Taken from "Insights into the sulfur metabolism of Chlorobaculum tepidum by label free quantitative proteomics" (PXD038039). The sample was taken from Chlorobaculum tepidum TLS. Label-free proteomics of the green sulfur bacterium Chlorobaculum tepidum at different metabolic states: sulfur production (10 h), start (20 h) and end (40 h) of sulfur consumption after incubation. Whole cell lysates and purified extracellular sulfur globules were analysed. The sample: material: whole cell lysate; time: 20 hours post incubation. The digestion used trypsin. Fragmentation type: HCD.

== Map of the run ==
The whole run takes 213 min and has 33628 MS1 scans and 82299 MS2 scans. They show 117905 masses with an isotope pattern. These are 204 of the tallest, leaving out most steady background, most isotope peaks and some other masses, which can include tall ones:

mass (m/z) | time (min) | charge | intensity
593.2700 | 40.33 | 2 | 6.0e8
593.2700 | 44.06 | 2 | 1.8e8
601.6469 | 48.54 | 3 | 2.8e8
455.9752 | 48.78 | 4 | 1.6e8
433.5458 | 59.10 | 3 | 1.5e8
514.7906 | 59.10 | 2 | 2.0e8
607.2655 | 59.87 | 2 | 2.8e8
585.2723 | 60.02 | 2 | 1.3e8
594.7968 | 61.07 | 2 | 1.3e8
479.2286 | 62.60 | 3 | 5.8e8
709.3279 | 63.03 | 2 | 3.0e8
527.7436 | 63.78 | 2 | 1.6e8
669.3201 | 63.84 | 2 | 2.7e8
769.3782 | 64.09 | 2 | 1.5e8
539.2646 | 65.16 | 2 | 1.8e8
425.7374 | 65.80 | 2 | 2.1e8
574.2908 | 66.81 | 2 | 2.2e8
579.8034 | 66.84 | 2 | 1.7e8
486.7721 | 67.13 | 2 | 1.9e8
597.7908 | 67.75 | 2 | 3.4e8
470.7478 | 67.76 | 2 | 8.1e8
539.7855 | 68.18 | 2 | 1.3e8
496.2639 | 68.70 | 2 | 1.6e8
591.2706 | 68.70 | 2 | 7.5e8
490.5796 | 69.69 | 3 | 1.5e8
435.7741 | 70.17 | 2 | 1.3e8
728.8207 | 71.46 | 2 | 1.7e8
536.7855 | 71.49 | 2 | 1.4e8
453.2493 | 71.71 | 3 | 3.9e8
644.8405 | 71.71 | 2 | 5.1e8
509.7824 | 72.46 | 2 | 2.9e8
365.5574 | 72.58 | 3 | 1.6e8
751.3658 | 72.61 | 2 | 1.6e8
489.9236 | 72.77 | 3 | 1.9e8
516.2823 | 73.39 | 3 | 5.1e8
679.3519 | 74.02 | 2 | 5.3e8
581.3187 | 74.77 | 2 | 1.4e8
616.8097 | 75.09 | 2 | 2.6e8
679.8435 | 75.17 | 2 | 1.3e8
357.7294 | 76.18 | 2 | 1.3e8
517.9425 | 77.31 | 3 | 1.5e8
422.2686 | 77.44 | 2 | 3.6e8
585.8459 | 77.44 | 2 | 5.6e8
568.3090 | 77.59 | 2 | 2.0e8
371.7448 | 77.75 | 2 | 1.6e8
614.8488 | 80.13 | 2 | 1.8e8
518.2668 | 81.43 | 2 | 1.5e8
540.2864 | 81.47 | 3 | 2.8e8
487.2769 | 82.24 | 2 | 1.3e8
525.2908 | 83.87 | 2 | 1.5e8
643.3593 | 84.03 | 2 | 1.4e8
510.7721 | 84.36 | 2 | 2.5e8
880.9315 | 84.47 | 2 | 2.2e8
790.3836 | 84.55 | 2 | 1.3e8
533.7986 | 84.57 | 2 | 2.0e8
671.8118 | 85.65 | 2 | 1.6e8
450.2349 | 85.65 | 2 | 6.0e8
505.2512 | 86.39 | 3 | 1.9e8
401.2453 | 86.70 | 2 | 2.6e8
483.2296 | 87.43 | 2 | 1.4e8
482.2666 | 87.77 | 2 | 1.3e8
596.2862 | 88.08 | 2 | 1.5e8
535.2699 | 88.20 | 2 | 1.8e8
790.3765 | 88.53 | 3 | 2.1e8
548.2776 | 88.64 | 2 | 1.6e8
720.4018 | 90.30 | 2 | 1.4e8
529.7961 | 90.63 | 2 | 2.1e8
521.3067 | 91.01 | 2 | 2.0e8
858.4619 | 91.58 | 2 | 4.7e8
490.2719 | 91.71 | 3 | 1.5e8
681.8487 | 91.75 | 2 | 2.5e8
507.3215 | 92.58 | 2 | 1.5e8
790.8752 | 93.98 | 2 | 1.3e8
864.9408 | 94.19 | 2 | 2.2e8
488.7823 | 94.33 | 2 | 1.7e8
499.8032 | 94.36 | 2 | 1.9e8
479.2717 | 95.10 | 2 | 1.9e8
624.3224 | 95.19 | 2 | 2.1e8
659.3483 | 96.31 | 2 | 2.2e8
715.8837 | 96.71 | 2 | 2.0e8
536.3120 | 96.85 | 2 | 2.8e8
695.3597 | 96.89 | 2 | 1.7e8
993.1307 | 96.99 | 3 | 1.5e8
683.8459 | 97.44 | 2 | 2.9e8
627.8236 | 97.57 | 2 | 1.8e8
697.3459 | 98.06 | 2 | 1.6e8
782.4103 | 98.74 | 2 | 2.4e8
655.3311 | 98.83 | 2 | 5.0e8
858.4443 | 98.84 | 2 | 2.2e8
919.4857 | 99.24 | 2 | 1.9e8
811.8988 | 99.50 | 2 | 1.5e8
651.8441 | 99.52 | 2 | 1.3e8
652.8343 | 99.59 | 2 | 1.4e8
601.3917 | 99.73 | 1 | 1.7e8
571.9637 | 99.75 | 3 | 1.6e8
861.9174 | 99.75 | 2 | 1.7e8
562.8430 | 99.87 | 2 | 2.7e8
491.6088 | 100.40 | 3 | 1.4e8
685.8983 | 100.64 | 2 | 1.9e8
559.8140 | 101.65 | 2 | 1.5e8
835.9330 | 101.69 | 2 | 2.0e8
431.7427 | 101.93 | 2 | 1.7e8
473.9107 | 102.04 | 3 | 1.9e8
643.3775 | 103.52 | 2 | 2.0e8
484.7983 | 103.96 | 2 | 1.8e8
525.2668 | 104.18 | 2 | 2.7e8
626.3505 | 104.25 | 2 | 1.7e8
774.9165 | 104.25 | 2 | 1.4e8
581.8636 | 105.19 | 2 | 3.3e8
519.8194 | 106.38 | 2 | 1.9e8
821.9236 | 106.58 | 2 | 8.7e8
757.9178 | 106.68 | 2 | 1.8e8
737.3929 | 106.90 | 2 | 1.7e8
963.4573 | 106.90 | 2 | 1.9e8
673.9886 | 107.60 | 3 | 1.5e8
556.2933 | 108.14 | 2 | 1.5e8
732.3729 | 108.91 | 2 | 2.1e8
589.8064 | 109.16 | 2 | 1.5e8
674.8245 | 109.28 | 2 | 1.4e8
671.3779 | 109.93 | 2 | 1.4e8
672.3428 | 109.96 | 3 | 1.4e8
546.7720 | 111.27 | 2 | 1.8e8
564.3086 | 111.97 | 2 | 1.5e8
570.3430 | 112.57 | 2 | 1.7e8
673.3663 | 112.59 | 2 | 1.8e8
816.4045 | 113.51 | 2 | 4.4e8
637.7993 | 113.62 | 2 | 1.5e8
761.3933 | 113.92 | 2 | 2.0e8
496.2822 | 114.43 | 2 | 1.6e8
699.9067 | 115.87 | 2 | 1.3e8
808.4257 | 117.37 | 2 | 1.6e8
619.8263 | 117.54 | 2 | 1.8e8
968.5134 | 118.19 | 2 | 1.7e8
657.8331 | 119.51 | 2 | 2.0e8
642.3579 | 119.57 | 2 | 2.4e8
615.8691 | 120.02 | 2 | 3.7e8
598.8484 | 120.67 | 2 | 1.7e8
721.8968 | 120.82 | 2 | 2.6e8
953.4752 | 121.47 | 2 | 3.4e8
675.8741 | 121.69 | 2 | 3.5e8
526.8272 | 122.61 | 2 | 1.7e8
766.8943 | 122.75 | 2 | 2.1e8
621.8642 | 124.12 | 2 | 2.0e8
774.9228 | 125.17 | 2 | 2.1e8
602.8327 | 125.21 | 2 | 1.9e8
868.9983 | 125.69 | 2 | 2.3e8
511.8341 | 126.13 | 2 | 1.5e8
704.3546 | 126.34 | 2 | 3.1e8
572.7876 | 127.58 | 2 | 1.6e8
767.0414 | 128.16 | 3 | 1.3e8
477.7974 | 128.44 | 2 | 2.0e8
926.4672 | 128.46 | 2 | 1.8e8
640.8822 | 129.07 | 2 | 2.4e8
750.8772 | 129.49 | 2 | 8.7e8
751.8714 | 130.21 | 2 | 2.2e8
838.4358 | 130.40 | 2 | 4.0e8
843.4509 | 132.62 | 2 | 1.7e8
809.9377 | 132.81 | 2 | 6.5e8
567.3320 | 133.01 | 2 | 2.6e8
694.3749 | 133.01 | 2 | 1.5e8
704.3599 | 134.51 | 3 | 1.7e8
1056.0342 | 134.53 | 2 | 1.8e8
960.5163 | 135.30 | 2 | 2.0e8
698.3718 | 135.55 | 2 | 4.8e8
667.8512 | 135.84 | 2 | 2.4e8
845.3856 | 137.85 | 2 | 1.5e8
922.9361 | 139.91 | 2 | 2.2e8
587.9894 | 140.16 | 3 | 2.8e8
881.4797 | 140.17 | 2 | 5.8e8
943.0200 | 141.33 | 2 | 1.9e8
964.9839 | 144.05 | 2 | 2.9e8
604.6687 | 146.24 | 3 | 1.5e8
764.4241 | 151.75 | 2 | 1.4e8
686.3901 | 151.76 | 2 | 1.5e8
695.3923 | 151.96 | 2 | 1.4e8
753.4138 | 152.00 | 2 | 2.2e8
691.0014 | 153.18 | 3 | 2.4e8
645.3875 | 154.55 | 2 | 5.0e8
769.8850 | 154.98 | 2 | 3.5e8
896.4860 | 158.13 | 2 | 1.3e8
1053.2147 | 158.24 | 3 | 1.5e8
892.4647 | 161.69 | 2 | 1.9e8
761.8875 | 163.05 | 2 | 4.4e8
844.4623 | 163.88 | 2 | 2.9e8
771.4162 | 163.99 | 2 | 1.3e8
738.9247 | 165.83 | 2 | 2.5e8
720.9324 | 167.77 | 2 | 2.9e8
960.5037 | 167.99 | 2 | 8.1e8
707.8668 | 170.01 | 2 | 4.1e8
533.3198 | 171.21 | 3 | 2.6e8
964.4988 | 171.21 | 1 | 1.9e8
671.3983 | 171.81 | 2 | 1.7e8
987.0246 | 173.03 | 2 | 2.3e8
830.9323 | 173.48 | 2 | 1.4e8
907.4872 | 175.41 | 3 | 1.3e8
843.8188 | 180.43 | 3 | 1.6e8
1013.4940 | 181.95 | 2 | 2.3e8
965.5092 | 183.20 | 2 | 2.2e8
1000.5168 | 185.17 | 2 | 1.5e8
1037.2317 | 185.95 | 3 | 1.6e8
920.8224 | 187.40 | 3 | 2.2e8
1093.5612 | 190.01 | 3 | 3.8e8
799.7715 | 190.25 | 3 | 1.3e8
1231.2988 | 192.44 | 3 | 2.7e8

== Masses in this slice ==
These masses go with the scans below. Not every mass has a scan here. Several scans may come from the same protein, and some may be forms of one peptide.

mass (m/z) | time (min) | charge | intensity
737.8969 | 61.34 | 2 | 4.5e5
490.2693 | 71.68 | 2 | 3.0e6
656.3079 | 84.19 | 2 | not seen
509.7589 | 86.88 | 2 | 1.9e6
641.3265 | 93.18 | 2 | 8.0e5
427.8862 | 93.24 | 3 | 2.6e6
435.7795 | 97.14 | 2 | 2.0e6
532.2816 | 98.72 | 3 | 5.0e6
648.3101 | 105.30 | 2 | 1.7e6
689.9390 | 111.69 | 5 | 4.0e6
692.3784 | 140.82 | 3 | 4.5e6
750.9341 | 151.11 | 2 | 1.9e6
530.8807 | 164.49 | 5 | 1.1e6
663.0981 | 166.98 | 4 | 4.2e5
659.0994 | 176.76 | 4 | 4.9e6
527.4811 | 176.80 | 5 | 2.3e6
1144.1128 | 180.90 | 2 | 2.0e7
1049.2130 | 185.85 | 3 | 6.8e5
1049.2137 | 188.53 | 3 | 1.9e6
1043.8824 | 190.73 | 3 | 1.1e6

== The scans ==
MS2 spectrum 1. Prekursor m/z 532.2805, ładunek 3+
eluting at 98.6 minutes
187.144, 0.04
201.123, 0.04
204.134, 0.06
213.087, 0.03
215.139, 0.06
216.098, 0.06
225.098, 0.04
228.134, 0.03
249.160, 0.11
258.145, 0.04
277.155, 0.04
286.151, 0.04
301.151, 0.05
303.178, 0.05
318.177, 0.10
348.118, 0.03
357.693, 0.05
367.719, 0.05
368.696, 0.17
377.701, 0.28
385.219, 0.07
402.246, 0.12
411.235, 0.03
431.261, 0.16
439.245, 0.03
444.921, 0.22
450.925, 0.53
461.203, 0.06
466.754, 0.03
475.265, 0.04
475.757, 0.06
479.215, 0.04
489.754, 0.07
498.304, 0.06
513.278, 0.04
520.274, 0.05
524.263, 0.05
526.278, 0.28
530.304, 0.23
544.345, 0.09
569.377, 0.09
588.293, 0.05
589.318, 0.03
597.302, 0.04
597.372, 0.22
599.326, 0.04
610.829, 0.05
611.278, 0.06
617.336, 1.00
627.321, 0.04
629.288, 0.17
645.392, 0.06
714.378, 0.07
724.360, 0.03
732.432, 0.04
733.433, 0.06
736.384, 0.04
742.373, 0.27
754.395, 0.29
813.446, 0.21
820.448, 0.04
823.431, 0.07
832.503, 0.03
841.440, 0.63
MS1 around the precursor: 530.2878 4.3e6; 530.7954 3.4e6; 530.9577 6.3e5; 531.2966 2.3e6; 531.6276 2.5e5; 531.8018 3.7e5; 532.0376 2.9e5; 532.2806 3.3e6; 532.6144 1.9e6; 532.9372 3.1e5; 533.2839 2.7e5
Best candidate: EDLRDLVHSQVQR
Conf.: almost certain
Alternative assignments: nothing close
Fragment matches: 617.34 [y5], 841.44 [b7], 450.93 [y11 3+], 754.40 [y6], 377.70 [y6 2+], 526.28 [p-H2O 3+], 742.37 [b6], 530.30 [y4], 813.45 [a7], 629.29 [b5], 368.70 [y6-H2O 2+], 402.25 [y3], 823.43 [b7-H2O], 385.22 [y3-NH3], 489.75 [b8 2+], 714.38 [a6], 611.28 [b5-H2O], 498.30 [int. LRDL], 216.10 [int. SQ], 524.26 [b9-H2O 2+], 588.29 [b10-H2O 2+], 303.18 [y2], 610.83 [y10-NH3 2+], 736.38 [y6-H2O], 286.15 [y2-NH3], 599.33 [y5-H2O], 225.10 [int. HS], 513.28 [y4-NH3], 597.30 [b10 2+], 475.27 [y8-NH3 2+], 724.36 [b6-H2O], 228.13 [int. QV]

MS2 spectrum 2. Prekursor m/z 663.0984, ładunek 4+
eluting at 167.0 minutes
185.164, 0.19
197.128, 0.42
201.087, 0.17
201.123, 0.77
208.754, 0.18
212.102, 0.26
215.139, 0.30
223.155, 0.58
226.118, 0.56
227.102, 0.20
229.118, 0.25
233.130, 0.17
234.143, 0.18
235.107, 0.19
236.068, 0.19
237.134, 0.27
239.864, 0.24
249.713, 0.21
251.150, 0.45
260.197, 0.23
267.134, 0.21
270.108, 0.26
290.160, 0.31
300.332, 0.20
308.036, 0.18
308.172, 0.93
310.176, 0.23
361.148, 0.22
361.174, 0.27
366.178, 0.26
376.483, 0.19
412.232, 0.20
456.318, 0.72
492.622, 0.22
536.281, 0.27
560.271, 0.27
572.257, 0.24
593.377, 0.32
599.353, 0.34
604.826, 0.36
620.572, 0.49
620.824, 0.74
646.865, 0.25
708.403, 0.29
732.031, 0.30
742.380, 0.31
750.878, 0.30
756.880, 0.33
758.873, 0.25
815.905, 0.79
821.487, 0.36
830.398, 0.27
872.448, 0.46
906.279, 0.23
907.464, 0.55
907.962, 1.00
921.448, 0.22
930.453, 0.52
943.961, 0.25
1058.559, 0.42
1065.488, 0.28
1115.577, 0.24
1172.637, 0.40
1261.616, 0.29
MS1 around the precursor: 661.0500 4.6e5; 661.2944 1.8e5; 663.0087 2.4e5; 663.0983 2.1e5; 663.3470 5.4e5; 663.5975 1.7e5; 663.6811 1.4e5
Best candidate: AVHIDLDEVDRLTGFM[Oxidation]IDHPVIK
Conf.: highly likely
Alternative assignments: nothing close
Fragment matches: 308.17 [b3], 620.82 [y21 4+ 13C], 456.32 [y4], 620.57 [y21 4+], 821.49 [y7], 593.38 [y5], 290.16 [b3-H2O], 732.03 [b19 3+], 708.40 [y6], 536.28 [b5], 260.20 [y2]

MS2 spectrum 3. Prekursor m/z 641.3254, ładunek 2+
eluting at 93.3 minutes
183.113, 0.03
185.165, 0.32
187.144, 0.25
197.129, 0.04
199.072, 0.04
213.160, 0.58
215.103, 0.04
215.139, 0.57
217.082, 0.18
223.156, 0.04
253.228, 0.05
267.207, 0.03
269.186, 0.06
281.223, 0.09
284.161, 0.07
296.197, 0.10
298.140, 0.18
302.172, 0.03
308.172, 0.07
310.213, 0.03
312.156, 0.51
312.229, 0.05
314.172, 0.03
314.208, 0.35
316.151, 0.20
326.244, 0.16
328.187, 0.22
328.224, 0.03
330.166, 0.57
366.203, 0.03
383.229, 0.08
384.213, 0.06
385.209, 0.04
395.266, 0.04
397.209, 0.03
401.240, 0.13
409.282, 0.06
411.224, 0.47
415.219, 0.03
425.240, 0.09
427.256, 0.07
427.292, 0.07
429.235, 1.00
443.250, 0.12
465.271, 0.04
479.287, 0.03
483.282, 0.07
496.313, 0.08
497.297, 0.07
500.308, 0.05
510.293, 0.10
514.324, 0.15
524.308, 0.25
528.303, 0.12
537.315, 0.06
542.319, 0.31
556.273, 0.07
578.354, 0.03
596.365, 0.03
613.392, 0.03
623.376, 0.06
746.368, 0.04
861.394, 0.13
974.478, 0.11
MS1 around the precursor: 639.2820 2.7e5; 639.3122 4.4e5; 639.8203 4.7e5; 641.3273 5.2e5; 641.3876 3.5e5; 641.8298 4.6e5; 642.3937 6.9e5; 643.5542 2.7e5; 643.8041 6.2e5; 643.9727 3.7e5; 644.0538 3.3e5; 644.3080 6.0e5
Best candidate: AVHIDLDEVDR
Conf.: highly likely
Alternative assignments: nothing close
Fragment matches: 861.39 [y7], 974.48 [y8], 308.17 [b3], 556.27 [y9 2+], 746.37 [y6]

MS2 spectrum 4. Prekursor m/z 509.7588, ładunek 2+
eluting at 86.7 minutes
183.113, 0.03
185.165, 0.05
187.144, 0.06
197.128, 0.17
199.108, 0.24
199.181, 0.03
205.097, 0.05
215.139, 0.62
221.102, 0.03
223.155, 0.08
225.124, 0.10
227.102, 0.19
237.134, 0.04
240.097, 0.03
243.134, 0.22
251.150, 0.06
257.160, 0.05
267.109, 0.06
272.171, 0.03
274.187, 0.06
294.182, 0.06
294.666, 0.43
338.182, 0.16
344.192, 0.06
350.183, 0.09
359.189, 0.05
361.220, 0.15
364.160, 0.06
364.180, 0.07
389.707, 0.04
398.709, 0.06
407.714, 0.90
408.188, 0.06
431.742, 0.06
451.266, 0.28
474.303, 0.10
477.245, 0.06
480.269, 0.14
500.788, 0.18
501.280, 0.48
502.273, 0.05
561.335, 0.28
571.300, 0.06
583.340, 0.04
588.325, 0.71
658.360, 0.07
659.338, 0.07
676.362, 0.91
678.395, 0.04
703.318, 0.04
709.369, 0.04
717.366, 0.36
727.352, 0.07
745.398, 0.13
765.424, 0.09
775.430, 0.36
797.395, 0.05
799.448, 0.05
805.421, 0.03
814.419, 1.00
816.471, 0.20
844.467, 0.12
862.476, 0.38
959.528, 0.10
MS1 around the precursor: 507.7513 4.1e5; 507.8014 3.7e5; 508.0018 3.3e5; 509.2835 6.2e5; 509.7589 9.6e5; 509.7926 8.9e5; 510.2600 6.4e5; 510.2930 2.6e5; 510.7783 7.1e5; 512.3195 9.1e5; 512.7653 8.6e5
Best candidate: GFPEHLYR
Conf.: almost certain
Alternative assignments: nothing close
Fragment matches: 814.42 [y6], 407.71 [y6 2+], 588.33 [y4], 294.67 [y4 2+], 717.37 [y5], 451.27 [y3], 338.18 [y2], 350.18 [y5-H2O 2+], 398.71 [y6-H2O 2+], 477.25 [int. PEHL], 571.30 [y4-NH3], 364.16 [int. PEH], 359.19 [y5 2+], 797.40 [y6-NH3], 205.10 [b2]

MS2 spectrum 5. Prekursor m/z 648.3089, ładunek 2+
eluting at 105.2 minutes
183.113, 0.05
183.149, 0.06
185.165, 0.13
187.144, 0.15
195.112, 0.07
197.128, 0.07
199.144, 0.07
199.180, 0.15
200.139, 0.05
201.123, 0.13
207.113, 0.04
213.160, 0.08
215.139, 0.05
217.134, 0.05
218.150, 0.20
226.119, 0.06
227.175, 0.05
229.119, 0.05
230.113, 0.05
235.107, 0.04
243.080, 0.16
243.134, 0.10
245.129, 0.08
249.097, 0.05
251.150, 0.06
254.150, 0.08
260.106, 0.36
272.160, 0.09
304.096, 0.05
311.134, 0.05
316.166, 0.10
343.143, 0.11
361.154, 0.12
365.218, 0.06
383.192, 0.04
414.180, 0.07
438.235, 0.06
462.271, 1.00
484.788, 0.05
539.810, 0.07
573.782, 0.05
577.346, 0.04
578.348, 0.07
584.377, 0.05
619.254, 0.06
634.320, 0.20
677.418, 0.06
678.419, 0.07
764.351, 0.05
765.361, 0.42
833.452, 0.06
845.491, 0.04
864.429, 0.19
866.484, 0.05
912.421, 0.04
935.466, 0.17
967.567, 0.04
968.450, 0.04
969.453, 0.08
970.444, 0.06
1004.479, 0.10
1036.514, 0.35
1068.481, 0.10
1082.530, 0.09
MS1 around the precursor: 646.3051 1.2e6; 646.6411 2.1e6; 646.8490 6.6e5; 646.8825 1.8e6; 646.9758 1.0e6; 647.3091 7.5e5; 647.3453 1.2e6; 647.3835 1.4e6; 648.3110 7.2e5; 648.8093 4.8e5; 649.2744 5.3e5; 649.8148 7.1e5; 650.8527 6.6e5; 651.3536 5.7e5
Best candidate: MQTAVMGDPFAK
Conf.: almost certain
Alternative assignments: nothing close
Fragment matches: 462.27 [y4], 765.36 [y7], 260.11 [b2], 1036.51 [y10], 218.15 [y2], 634.32 [y6], 864.43 [y8], 935.47 [y9], 243.08 [b2-NH3], 201.12 [y2-NH3], 361.15 [b3], 343.14 [b3-H2O], 316.17 [int. PFA], 272.16 [int. TAV], 245.13 [int. PF], 254.15 [int. TAV-H2O], 414.18 [b4-H2O], 365.22 [y3], 573.78 [y11-H2O 2+], 230.11 [int. QT], 217.13 [int. PF-CO], 200.14 [y2-H2O], 304.10 [int. MGD]

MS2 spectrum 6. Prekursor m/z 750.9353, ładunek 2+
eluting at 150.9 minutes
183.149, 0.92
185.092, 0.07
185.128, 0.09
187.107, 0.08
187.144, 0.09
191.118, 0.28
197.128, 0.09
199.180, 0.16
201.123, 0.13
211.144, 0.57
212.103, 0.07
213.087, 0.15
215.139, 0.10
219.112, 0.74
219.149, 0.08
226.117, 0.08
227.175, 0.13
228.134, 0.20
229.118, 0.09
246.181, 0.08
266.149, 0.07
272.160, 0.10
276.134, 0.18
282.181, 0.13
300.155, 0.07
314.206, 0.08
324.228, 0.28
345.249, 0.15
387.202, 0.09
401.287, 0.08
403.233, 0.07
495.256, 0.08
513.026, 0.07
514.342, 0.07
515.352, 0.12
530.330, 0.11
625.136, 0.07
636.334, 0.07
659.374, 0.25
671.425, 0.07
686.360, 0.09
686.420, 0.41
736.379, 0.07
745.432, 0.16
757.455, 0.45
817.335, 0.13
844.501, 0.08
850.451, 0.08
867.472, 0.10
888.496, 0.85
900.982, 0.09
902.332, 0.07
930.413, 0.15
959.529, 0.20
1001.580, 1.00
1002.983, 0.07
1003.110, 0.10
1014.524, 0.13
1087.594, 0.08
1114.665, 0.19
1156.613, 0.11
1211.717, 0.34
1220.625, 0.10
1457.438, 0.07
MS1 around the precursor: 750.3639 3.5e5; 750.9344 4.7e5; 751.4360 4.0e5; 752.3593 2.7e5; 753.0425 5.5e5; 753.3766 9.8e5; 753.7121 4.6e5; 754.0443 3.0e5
Best candidate: FAAPILMAGNGIVVK
Conf.: almost certain
Alternative assignments: nothing close
Fragment matches: 1001.58 [y10], 183.15 [int. PI-CO], 888.50 [y9], 219.11 [b2], 211.14 [int. PI], 757.46 [y8], 686.42 [y7], 1211.72 [y12], 191.12 [a2], 324.23 [int. PIL], 1114.67 [y11], 199.18 [int. IL-CO], 345.25 [y3], 227.18 [int. IL], 282.18 [int. API], 515.35 [y5], 1156.61 [b12], 387.20 [b4], 246.18 [y2]

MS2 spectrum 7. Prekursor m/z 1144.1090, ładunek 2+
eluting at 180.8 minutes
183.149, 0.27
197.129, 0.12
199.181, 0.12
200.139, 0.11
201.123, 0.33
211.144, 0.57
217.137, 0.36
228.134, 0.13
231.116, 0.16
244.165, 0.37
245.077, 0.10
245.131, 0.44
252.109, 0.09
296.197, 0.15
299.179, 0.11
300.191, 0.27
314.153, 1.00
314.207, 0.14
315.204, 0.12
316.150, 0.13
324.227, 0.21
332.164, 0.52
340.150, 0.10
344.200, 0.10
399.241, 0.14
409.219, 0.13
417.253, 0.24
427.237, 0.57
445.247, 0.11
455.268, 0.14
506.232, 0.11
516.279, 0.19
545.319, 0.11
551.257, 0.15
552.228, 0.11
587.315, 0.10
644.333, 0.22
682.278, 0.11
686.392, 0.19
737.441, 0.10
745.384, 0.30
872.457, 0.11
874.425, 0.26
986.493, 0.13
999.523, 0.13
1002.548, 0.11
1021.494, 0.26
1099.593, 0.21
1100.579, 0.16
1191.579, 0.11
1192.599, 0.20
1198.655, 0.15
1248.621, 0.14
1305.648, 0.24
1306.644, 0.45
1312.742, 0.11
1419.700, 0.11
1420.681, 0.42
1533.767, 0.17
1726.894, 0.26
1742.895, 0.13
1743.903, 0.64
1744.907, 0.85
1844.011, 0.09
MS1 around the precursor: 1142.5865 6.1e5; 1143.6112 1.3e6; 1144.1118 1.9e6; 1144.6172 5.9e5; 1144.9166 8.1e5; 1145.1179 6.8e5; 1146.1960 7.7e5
Best candidate: unknown
Seems to contain ions of: MLSIVPLLNGGGLFETGAGGSAPK (2+, m/z 1143.61): 244.17 [y2], 245.13 [b2], 315.20 [y3], 332.16 [b3], 445.25 [b4], 516.28 [y6], 587.32 [y7], 644.33 [y8], 745.38 [y9], 874.43 [y10], 1021.49 [y11], 1248.62 [y14], 1305.65 [y15]

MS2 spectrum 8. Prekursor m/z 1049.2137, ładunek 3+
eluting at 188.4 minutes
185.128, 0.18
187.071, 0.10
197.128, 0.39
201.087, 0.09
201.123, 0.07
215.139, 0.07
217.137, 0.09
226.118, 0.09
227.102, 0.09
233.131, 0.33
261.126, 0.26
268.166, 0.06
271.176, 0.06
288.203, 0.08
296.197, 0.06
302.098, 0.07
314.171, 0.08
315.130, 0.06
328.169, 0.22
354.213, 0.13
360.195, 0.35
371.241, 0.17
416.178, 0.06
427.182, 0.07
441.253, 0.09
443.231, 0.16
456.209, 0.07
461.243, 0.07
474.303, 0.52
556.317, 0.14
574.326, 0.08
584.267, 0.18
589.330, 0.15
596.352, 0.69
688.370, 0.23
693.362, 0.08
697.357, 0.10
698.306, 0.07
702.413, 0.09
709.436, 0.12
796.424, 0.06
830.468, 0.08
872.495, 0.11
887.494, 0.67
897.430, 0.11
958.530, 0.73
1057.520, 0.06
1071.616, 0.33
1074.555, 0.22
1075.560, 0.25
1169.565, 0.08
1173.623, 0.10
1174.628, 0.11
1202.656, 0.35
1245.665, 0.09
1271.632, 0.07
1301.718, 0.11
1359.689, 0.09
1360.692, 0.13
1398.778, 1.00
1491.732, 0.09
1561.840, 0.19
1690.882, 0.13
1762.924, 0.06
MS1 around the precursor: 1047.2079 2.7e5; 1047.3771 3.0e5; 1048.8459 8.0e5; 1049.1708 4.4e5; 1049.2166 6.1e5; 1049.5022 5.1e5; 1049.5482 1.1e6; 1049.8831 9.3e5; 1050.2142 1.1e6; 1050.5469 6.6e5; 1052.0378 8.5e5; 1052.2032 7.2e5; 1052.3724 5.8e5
Best candidate: M[Oxidation]IVTINPATGEQLAEYPVMIAGQIDSVLR
Conf.: almost certain
Alternative assignments: nothing close
Fragment matches: 1398.78 [y13], 958.53 [y9], 887.49 [y8], 474.30 [y4], 197.13 [b2-CH4SO], 1202.66 [y11], 360.20 [b3], 1071.62 [y10], 233.13 [a2], 261.13 [b2], 688.37 [b6], 328.17 [int. PVM], 1561.84 [y14], 584.27 [int. PATGEQ], 443.23 [b4-H2O], 589.33 [y5], 556.32 [b5-H2O], 1690.88 [y15], 1301.72 [y12], 187.07 [int. GE], 702.41 [y6], 441.25 [int. PVMI], 201.09 [int. AE], 288.20 [y2], 830.47 [y7], 574.33 [b5], 461.24 [b4], 201.12 [int. VT], 1271.63 [b12], 456.21 [int. PATGE], 215.14 [int. TI], 271.18 [y2-NH3], 315.13 [int. GEQ], 416.18 [int. TGEQ], 296.20 [b3-CH4SO]
Probable co-eluting peptide: ALEGDPEAEKQIMELMDAVDSYIPQPVR (3+, m/z 1048.85): 185.13 [b2], 314.17 [b3], 371.24 [y3], 596.35 [y5], 709.44 [y6], 872.50 [y7], 1074.56 [y9], 1173.62 [y10], 1359.69 [y12]

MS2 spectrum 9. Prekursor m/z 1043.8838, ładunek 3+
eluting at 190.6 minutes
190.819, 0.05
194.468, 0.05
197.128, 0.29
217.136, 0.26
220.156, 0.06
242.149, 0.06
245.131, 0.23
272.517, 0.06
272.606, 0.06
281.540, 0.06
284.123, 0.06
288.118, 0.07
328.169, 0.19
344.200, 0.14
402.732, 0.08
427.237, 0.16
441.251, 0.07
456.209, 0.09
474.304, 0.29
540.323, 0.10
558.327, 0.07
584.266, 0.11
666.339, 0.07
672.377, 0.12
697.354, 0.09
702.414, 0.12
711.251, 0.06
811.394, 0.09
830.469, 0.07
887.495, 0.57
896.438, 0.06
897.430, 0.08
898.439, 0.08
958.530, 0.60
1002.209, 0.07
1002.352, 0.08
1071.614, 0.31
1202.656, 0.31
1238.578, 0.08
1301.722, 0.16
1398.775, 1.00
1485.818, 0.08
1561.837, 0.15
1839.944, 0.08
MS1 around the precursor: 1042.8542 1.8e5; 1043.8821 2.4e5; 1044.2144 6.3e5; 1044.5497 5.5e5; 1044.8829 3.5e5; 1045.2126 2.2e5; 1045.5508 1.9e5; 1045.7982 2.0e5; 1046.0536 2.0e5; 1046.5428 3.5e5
Compared with scan 8, this peptide measures about 15.99 Da lighter. The peaks in common include that scan's y7, y8, y9, y10, y11, y12, y13 and y14. Shifted by that mass: scan 8's b2 to 245.13, b3 to 344.20, b5 to 558.33, b6 to 672.38.
Best candidate: MIVTINPATGEQLAEYPVMIAGQIDSVLR
Conf.: almost certain
Alternative assignments: nothing close
Fragment matches: 1398.78 [y13], 958.53 [y9], 887.50 [y8], 1071.61 [y10], 1202.66 [y11], 474.30 [y4], 197.13 [int. PV], 217.14 [a2], 245.13 [b2], 328.17 [int. PVM], 427.24 [b4-H2O], 1301.72 [y12], 1561.84 [y14], 344.20 [b3], 672.38 [b6], 702.41 [y6], 584.27 [int. PATGEQ], 540.32 [b5-H2O], 456.21 [int. PATGE], 830.47 [y7], 288.12 [int. TGE], 441.25 [int. PVMI], 558.33 [b5], 242.15 [int. QL]

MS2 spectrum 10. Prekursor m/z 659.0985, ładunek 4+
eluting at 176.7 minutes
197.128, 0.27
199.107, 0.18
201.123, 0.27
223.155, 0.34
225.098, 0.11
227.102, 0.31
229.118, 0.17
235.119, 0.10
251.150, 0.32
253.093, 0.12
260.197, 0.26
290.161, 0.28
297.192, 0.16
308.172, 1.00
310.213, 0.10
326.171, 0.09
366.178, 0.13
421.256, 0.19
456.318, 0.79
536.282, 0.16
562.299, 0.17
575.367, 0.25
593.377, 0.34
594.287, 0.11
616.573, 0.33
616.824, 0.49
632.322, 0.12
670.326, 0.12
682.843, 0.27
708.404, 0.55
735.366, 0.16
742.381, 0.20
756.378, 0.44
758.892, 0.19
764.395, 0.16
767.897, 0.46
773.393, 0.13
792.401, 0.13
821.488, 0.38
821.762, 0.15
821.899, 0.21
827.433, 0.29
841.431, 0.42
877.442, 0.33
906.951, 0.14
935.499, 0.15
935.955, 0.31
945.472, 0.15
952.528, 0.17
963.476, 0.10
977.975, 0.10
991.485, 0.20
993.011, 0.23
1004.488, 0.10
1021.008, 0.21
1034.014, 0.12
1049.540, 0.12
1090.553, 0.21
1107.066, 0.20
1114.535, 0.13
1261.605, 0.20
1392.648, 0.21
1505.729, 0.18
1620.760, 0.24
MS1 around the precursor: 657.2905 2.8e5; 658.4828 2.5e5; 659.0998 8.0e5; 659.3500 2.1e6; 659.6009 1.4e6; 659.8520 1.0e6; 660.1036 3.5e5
Relative to scan 2, this peptide measures about 16.00 Da lighter. Recurring here: scan 2's b3, b5, y2, y4, y5, y6 and y7. Moved by the same mass, divided by the ion's charge: that scan's y21 4+ to 616.57.
Best candidate: AVHIDLDEVDRLTGFMIDHPVIK
Conf.: almost certain
Alternative assignments: nothing close
Fragment matches: 308.17 [b3], 456.32 [y4], 708.40 [y6], 616.82 [y21 4+ 13C], 767.90 [b14 2+], 841.43 [b15 2+], 821.49 [y7], 593.38 [y5], 223.16 [int. HI-CO], 616.57 [y21 4+], 251.15 [int. HI], 290.16 [b3-H2O], 197.13 [int. PV], 201.12 [int. ID-CO], 260.20 [y2], 993.01 [y17 2+], 1021.01 [b18 2+], 1107.07 [y19 2+], 421.26 [b4], 758.89 [b14-H2O 2+], 229.12 [int. ID], 952.53 [y8], 764.40 [b7], 297.19 [y5 2+], 536.28 [b5], 821.76 [y21 3+], 935.50 [y16 2+], 906.95 [b16 2+], 366.18 [int. HID], 253.09 [int. DH], 632.32 [b11 2+], 225.10 [int. DH-CO], 310.21 [int. PVI], 235.12 [int. HP]

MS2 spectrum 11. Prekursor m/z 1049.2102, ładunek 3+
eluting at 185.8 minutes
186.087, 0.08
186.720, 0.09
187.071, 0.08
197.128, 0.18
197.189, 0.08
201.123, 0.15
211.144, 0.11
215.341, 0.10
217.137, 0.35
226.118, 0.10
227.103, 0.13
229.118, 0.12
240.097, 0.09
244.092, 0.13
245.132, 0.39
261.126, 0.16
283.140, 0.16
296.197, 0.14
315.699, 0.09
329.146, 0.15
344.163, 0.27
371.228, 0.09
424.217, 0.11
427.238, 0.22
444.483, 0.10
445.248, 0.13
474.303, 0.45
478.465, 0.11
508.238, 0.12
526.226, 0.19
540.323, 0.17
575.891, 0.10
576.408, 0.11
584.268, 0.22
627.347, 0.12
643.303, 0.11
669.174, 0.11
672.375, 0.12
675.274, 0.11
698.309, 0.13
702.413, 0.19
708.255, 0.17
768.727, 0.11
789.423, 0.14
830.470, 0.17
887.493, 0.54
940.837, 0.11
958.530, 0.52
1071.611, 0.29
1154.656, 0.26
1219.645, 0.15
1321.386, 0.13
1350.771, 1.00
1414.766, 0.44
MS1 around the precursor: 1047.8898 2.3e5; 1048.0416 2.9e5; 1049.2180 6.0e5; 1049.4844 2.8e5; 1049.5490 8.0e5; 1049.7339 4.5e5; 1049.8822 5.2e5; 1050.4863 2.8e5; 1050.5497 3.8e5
Same precursor as scan 8, but 3 min earlier. A modification may sit on another residue here, which would move the fragments between the two sites. The peaks in common include scan 8's y4, y6, y7, y8, y9 and y10.
Best candidate: MIVTINPATGEQLAEYPVM[Oxidation]IAGQIDSVLR
Conf.: highly likely
Alternative assignments: nothing close
Fragment matches: 1350.77 [y13-CH4SO], 887.49 [y8], 958.53 [y9], 474.30 [y4], 1414.77 [y13], 245.13 [b2], 217.14 [a2], 1071.61 [y10], 344.16 [int. PVM[Oxidation]], 1154.66 [y11-CH4SO], 427.24 [b4-H2O], 584.27 [int. PATGEQ], 702.41 [y6], 197.13 [int. PV], 540.32 [b5-H2O], 830.47 [y7], 283.14 [int. NPA], 261.13 [int. M[Oxidation]I], 201.12 [int. VT], 789.42 [y14 2+], 445.25 [b4], 672.38 [b6], 229.12 [int. ID], 187.07 [int. GE], 186.09 [int. GQ]

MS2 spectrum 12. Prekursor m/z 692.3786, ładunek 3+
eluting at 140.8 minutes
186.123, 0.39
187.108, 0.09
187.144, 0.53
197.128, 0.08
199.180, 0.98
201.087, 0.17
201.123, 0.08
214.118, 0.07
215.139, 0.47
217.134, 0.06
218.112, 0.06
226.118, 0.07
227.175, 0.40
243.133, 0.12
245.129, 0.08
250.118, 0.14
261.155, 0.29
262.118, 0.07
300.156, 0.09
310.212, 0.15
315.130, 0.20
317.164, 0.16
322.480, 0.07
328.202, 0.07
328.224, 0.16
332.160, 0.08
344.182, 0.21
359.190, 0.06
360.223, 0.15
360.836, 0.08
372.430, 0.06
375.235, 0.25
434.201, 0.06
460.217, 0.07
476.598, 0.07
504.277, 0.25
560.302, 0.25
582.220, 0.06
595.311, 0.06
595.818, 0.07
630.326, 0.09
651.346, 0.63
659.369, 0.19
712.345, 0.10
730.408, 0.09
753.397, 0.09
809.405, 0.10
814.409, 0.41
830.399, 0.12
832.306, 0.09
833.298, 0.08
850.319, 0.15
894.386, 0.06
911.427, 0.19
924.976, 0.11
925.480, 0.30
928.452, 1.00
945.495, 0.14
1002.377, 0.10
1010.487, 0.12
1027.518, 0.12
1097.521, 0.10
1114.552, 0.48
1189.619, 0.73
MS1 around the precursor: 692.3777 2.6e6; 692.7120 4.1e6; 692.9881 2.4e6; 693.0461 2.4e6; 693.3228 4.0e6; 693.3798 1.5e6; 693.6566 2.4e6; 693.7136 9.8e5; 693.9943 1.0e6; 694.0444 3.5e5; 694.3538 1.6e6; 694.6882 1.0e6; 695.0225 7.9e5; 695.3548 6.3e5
Best candidate: IITLEMGKPFSQAVAEVNK
Conf.: almost certain
Alternative assignments: nothing close
Fragment matches: 199.18 [a2], 1189.62 [y11], 227.18 [b2], 261.16 [y2], 560.30 [y5], 344.18 [int. TLE], 659.37 [y6], 317.16 [int. MGK], 328.22 [b3], 310.21 [b3-H2O], 360.22 [y3], 945.50 [y9], 924.98 [y17 2+], 809.41 [y15-NH3 2+], 753.40 [y14 2+], 300.16 [int. VAE], 630.33 [int. PFSQAV], 730.41 [y7], 332.16 [int. PFS], 595.82 [y11 2+ 13C], 460.22 [int. PFSQ], 434.20 [int. FSQA], 595.31 [y11 2+]

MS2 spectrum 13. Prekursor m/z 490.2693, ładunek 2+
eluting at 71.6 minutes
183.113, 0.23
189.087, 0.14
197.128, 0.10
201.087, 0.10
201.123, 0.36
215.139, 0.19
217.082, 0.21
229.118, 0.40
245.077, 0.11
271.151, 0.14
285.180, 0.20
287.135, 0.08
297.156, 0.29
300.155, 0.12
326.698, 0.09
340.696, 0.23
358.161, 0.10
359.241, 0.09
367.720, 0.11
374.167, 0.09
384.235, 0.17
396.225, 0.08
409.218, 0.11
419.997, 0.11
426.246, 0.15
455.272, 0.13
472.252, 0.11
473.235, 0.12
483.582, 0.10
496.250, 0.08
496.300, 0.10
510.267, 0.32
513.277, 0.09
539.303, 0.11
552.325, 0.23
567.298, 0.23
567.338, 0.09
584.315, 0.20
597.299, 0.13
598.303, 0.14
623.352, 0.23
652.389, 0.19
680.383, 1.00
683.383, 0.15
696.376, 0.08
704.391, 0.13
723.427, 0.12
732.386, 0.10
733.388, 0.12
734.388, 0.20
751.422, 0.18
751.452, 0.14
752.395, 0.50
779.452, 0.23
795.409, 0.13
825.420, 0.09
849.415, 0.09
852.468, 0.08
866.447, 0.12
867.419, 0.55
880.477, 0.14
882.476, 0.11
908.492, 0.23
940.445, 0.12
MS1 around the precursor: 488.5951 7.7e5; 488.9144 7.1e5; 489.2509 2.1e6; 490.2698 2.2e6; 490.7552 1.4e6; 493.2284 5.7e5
Best candidate: LASHIGPER
Conf.: highly likely
Alternative assignments: nothing close
Fragment matches: 795.41 [y7], 866.45 [y8], 409.22 [b4], 849.42 [y8-NH3], 287.14 [y2-NH3]
Probable co-eluting peptide: ISELSDEEAHAIR (3+, m/z 490.58): 201.12 [b2], 359.24 [y3], 496.30 [y4], 567.34 [y5], 696.38 [y6], 825.42 [y7], 940.45 [y8]

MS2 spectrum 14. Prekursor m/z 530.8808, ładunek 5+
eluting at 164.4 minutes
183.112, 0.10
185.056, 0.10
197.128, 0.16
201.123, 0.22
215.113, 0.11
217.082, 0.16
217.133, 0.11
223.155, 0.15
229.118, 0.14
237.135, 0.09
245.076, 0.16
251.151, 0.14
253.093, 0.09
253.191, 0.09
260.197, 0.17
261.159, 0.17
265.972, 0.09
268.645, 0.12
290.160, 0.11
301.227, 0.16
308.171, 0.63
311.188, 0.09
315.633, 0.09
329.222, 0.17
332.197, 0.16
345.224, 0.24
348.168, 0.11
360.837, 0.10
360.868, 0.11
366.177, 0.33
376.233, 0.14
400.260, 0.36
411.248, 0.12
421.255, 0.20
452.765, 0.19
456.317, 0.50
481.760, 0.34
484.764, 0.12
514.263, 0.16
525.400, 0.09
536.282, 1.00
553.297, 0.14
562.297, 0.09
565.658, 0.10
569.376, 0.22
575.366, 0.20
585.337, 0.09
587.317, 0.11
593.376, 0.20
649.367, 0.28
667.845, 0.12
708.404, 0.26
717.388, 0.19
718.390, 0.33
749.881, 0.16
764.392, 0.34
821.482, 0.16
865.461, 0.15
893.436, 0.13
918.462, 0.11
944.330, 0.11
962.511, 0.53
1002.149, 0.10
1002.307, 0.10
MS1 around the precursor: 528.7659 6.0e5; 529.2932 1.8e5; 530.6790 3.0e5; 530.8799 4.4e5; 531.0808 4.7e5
Best candidate: AVHIDLDEVDRLTGFM[Oxidation]IDHPVIK at M+1
Conf.: almost certain
Alternative assignments: nothing close
Fragment matches: 536.28 [b5], 308.17 [b3], 456.32 [y4], 764.39 [b7], 366.18 [int. HID], 649.37 [b6], 708.40 [y6], 421.26 [b4], 593.38 [y5], 452.77 [y8-CH4SO 2+], 260.20 [y2], 821.48 [y7], 553.30 [y14 3+], 893.44 [b8], 411.25 [y7 2+], 484.76 [y8 2+], 268.65 [b5 2+], 290.16 [b3-H2O]

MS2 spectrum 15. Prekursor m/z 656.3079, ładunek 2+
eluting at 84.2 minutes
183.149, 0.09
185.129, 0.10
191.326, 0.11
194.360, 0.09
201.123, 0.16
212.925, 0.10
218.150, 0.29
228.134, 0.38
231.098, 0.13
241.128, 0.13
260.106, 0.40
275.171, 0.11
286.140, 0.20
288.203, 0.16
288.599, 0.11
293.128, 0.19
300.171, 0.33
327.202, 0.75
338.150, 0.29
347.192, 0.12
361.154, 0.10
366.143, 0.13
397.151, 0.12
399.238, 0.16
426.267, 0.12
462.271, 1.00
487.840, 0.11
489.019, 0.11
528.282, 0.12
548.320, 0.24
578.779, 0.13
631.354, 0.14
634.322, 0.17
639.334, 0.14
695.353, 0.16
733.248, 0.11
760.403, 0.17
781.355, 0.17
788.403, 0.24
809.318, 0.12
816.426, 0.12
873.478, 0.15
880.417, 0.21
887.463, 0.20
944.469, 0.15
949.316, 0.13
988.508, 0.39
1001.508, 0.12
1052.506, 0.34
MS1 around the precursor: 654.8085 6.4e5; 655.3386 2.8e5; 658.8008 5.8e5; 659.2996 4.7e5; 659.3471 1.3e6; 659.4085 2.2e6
Relative to scan 5, this peptide measures about 16.00 Da heavier. Shared peaks include scan 5's b2, b3, y2, y4 and y6. Moved by the same mass: that scan's y7 to 781.36, y8 to 880.42, y10 to 1052.51.
Best candidate: MQTAVM[Oxidation]GDPFAK
Conf.: almost certain
Alternative assignments: nothing close
Fragment matches: 462.27 [y4], 260.11 [b2], 988.51 [y10-CH4SO], 1052.51 [y10], 218.15 [y2], 880.42 [y8], 887.46 [y9-CH4SO], 634.32 [y6], 781.36 [y7], 201.12 [y2-NH3], 816.43 [y8-CH4SO], 361.15 [b3]

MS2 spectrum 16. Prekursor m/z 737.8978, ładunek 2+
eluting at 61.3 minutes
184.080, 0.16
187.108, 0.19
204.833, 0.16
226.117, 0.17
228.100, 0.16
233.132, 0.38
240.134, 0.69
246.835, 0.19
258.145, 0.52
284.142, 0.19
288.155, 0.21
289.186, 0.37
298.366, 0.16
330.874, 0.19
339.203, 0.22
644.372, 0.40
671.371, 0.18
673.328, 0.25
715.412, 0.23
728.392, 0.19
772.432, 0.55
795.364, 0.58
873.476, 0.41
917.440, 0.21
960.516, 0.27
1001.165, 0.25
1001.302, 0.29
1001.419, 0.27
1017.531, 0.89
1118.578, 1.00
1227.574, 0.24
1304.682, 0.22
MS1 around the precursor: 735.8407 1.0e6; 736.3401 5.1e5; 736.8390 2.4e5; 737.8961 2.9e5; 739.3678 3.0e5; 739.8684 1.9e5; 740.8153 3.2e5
Best candidate: AVSVTGSTGAGQAVAAK
Conf.: almost certain
Alternative assignments: nothing close
Fragment matches: 1118.58 [y13], 1017.53 [y12], 240.13 [b3-H2O], 772.43 [y9], 258.15 [b3], 873.48 [y10], 644.37 [y7], 289.19 [y3], 960.52 [y11], 715.41 [y8], 339.20 [b4-H2O], 1304.68 [y15], 288.16 [int. SVT], 187.11 [int. VS]

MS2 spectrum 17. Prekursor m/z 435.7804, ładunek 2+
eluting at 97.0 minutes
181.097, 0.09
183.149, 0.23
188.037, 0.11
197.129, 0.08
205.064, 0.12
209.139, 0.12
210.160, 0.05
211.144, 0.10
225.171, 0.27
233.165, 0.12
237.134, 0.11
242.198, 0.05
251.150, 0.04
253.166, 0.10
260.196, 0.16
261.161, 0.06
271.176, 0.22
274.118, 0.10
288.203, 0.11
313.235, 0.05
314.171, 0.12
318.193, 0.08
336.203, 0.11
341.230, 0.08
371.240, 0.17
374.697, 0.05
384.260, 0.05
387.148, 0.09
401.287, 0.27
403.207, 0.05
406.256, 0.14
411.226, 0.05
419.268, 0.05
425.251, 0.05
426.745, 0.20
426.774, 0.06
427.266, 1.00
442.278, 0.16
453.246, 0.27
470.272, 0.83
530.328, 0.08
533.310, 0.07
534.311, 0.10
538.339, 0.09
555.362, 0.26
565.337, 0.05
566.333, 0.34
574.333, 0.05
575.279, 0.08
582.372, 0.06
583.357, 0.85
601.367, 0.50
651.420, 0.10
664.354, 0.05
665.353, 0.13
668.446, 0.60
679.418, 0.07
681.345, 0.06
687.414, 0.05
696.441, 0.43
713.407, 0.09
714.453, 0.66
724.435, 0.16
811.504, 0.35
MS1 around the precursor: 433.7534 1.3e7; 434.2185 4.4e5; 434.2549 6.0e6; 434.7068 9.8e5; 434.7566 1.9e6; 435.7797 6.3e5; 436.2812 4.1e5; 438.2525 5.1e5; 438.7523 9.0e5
Best candidate: RLAELLR
Conf.: about even
Alternative assignments: RIAEIIR - less likely
The sequence fits with Ile and with Leu.
Fragment matches (best match): 427.27 [p-NH3 2+], 583.36 [b5], 470.27 [b4], 714.45 [y6], 668.45 [a6], 601.37 [y5], 696.44 [b6], 566.33 [b5-NH3], 453.25 [b4-NH3], 401.29 [y3], 555.36 [a5], 271.18 [y2-NH3], 442.28 [a4], 314.17 [int. LAE], 288.20 [y2], 253.17 [b2-NH3], 341.23 [b3], 530.33 [y4], 679.42 [b6-NH3], 426.77 [p-H2O 2+], 242.20 [a2], 384.26 [y3-NH3], 313.24 [a3]

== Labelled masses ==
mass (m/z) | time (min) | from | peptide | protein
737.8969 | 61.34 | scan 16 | AVSVTGSTGAGQAVAAK | Aldehyde dehydrogenase family protein (Q8KC53)
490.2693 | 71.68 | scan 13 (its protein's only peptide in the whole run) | LASHIGPER | DUF1848 domain-containing protein (Q8KC54) (rests on one peptide)
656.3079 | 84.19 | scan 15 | MQTAVM[Oxidation]GDPFAK | Aldehyde dehydrogenase family protein (Q8KC53)
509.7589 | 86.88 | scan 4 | GFPEHLYR | Aldehyde dehydrogenase family protein (Q8KC53)
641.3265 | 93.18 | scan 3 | AVHIDLDEVDR | Aldehyde dehydrogenase family protein (Q8KC53)
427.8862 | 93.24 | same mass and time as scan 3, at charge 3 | AVHIDLDEVDR | Aldehyde dehydrogenase family protein (Q8KC53)
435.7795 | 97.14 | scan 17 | RLAELLR (I or L uncertain) | Aldehyde dehydrogenase family protein (Q8KC53)
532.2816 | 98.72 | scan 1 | EDLRDLVHSQVQR | Aldehyde dehydrogenase family protein (Q8KC53)
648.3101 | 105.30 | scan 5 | MQTAVMGDPFAK | Aldehyde dehydrogenase family protein (Q8KC53)
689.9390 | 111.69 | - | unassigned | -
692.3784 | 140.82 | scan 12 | IITLEMGKPFSQAVAEVNK | Aldehyde dehydrogenase family protein (Q8KC53)
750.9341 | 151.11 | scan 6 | FAAPILMAGNGIVVK | Aldehyde dehydrogenase family protein (Q8KC53)
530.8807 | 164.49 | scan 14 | AVHIDLDEVDRLTGFM[Oxidation]IDHPVIK at M+1 | Aldehyde dehydrogenase family protein (Q8KC53)
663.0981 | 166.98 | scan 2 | AVHIDLDEVDRLTGFM[Oxidation]IDHPVIK | Aldehyde dehydrogenase family protein (Q8KC53)
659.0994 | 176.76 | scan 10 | AVHIDLDEVDRLTGFMIDHPVIK | Aldehyde dehydrogenase family protein (Q8KC53)
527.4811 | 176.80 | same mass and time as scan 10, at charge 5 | AVHIDLDEVDRLTGFMIDHPVIK | Aldehyde dehydrogenase family protein (Q8KC53)
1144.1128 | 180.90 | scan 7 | unassigned | -
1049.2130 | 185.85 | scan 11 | MIVTINPATGEQLAEYPVM[Oxidation]IAGQIDSVLR | Aldehyde dehydrogenase family protein (Q8KC53)
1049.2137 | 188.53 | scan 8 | M[Oxidation]IVTINPATGEQLAEYPVMIAGQIDSVLR | Aldehyde dehydrogenase family protein (Q8KC53)
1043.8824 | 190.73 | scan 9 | MIVTINPATGEQLAEYPVMIAGQIDSVLR | Aldehyde dehydrogenase family protein (Q8KC53)

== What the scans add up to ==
- Scans 1, 2, 3, 4, 5, 6, 8, 9, 10, 11, 12, 14, 15, 16 and 17: 10 peptides of Aldehyde dehydrogenase family protein (CT1573, Q8KC53). These scans cover residues 1-29, 52-58, 67-85, 139-153, 173-220, 289-300 and 310-322 of its 457 residues.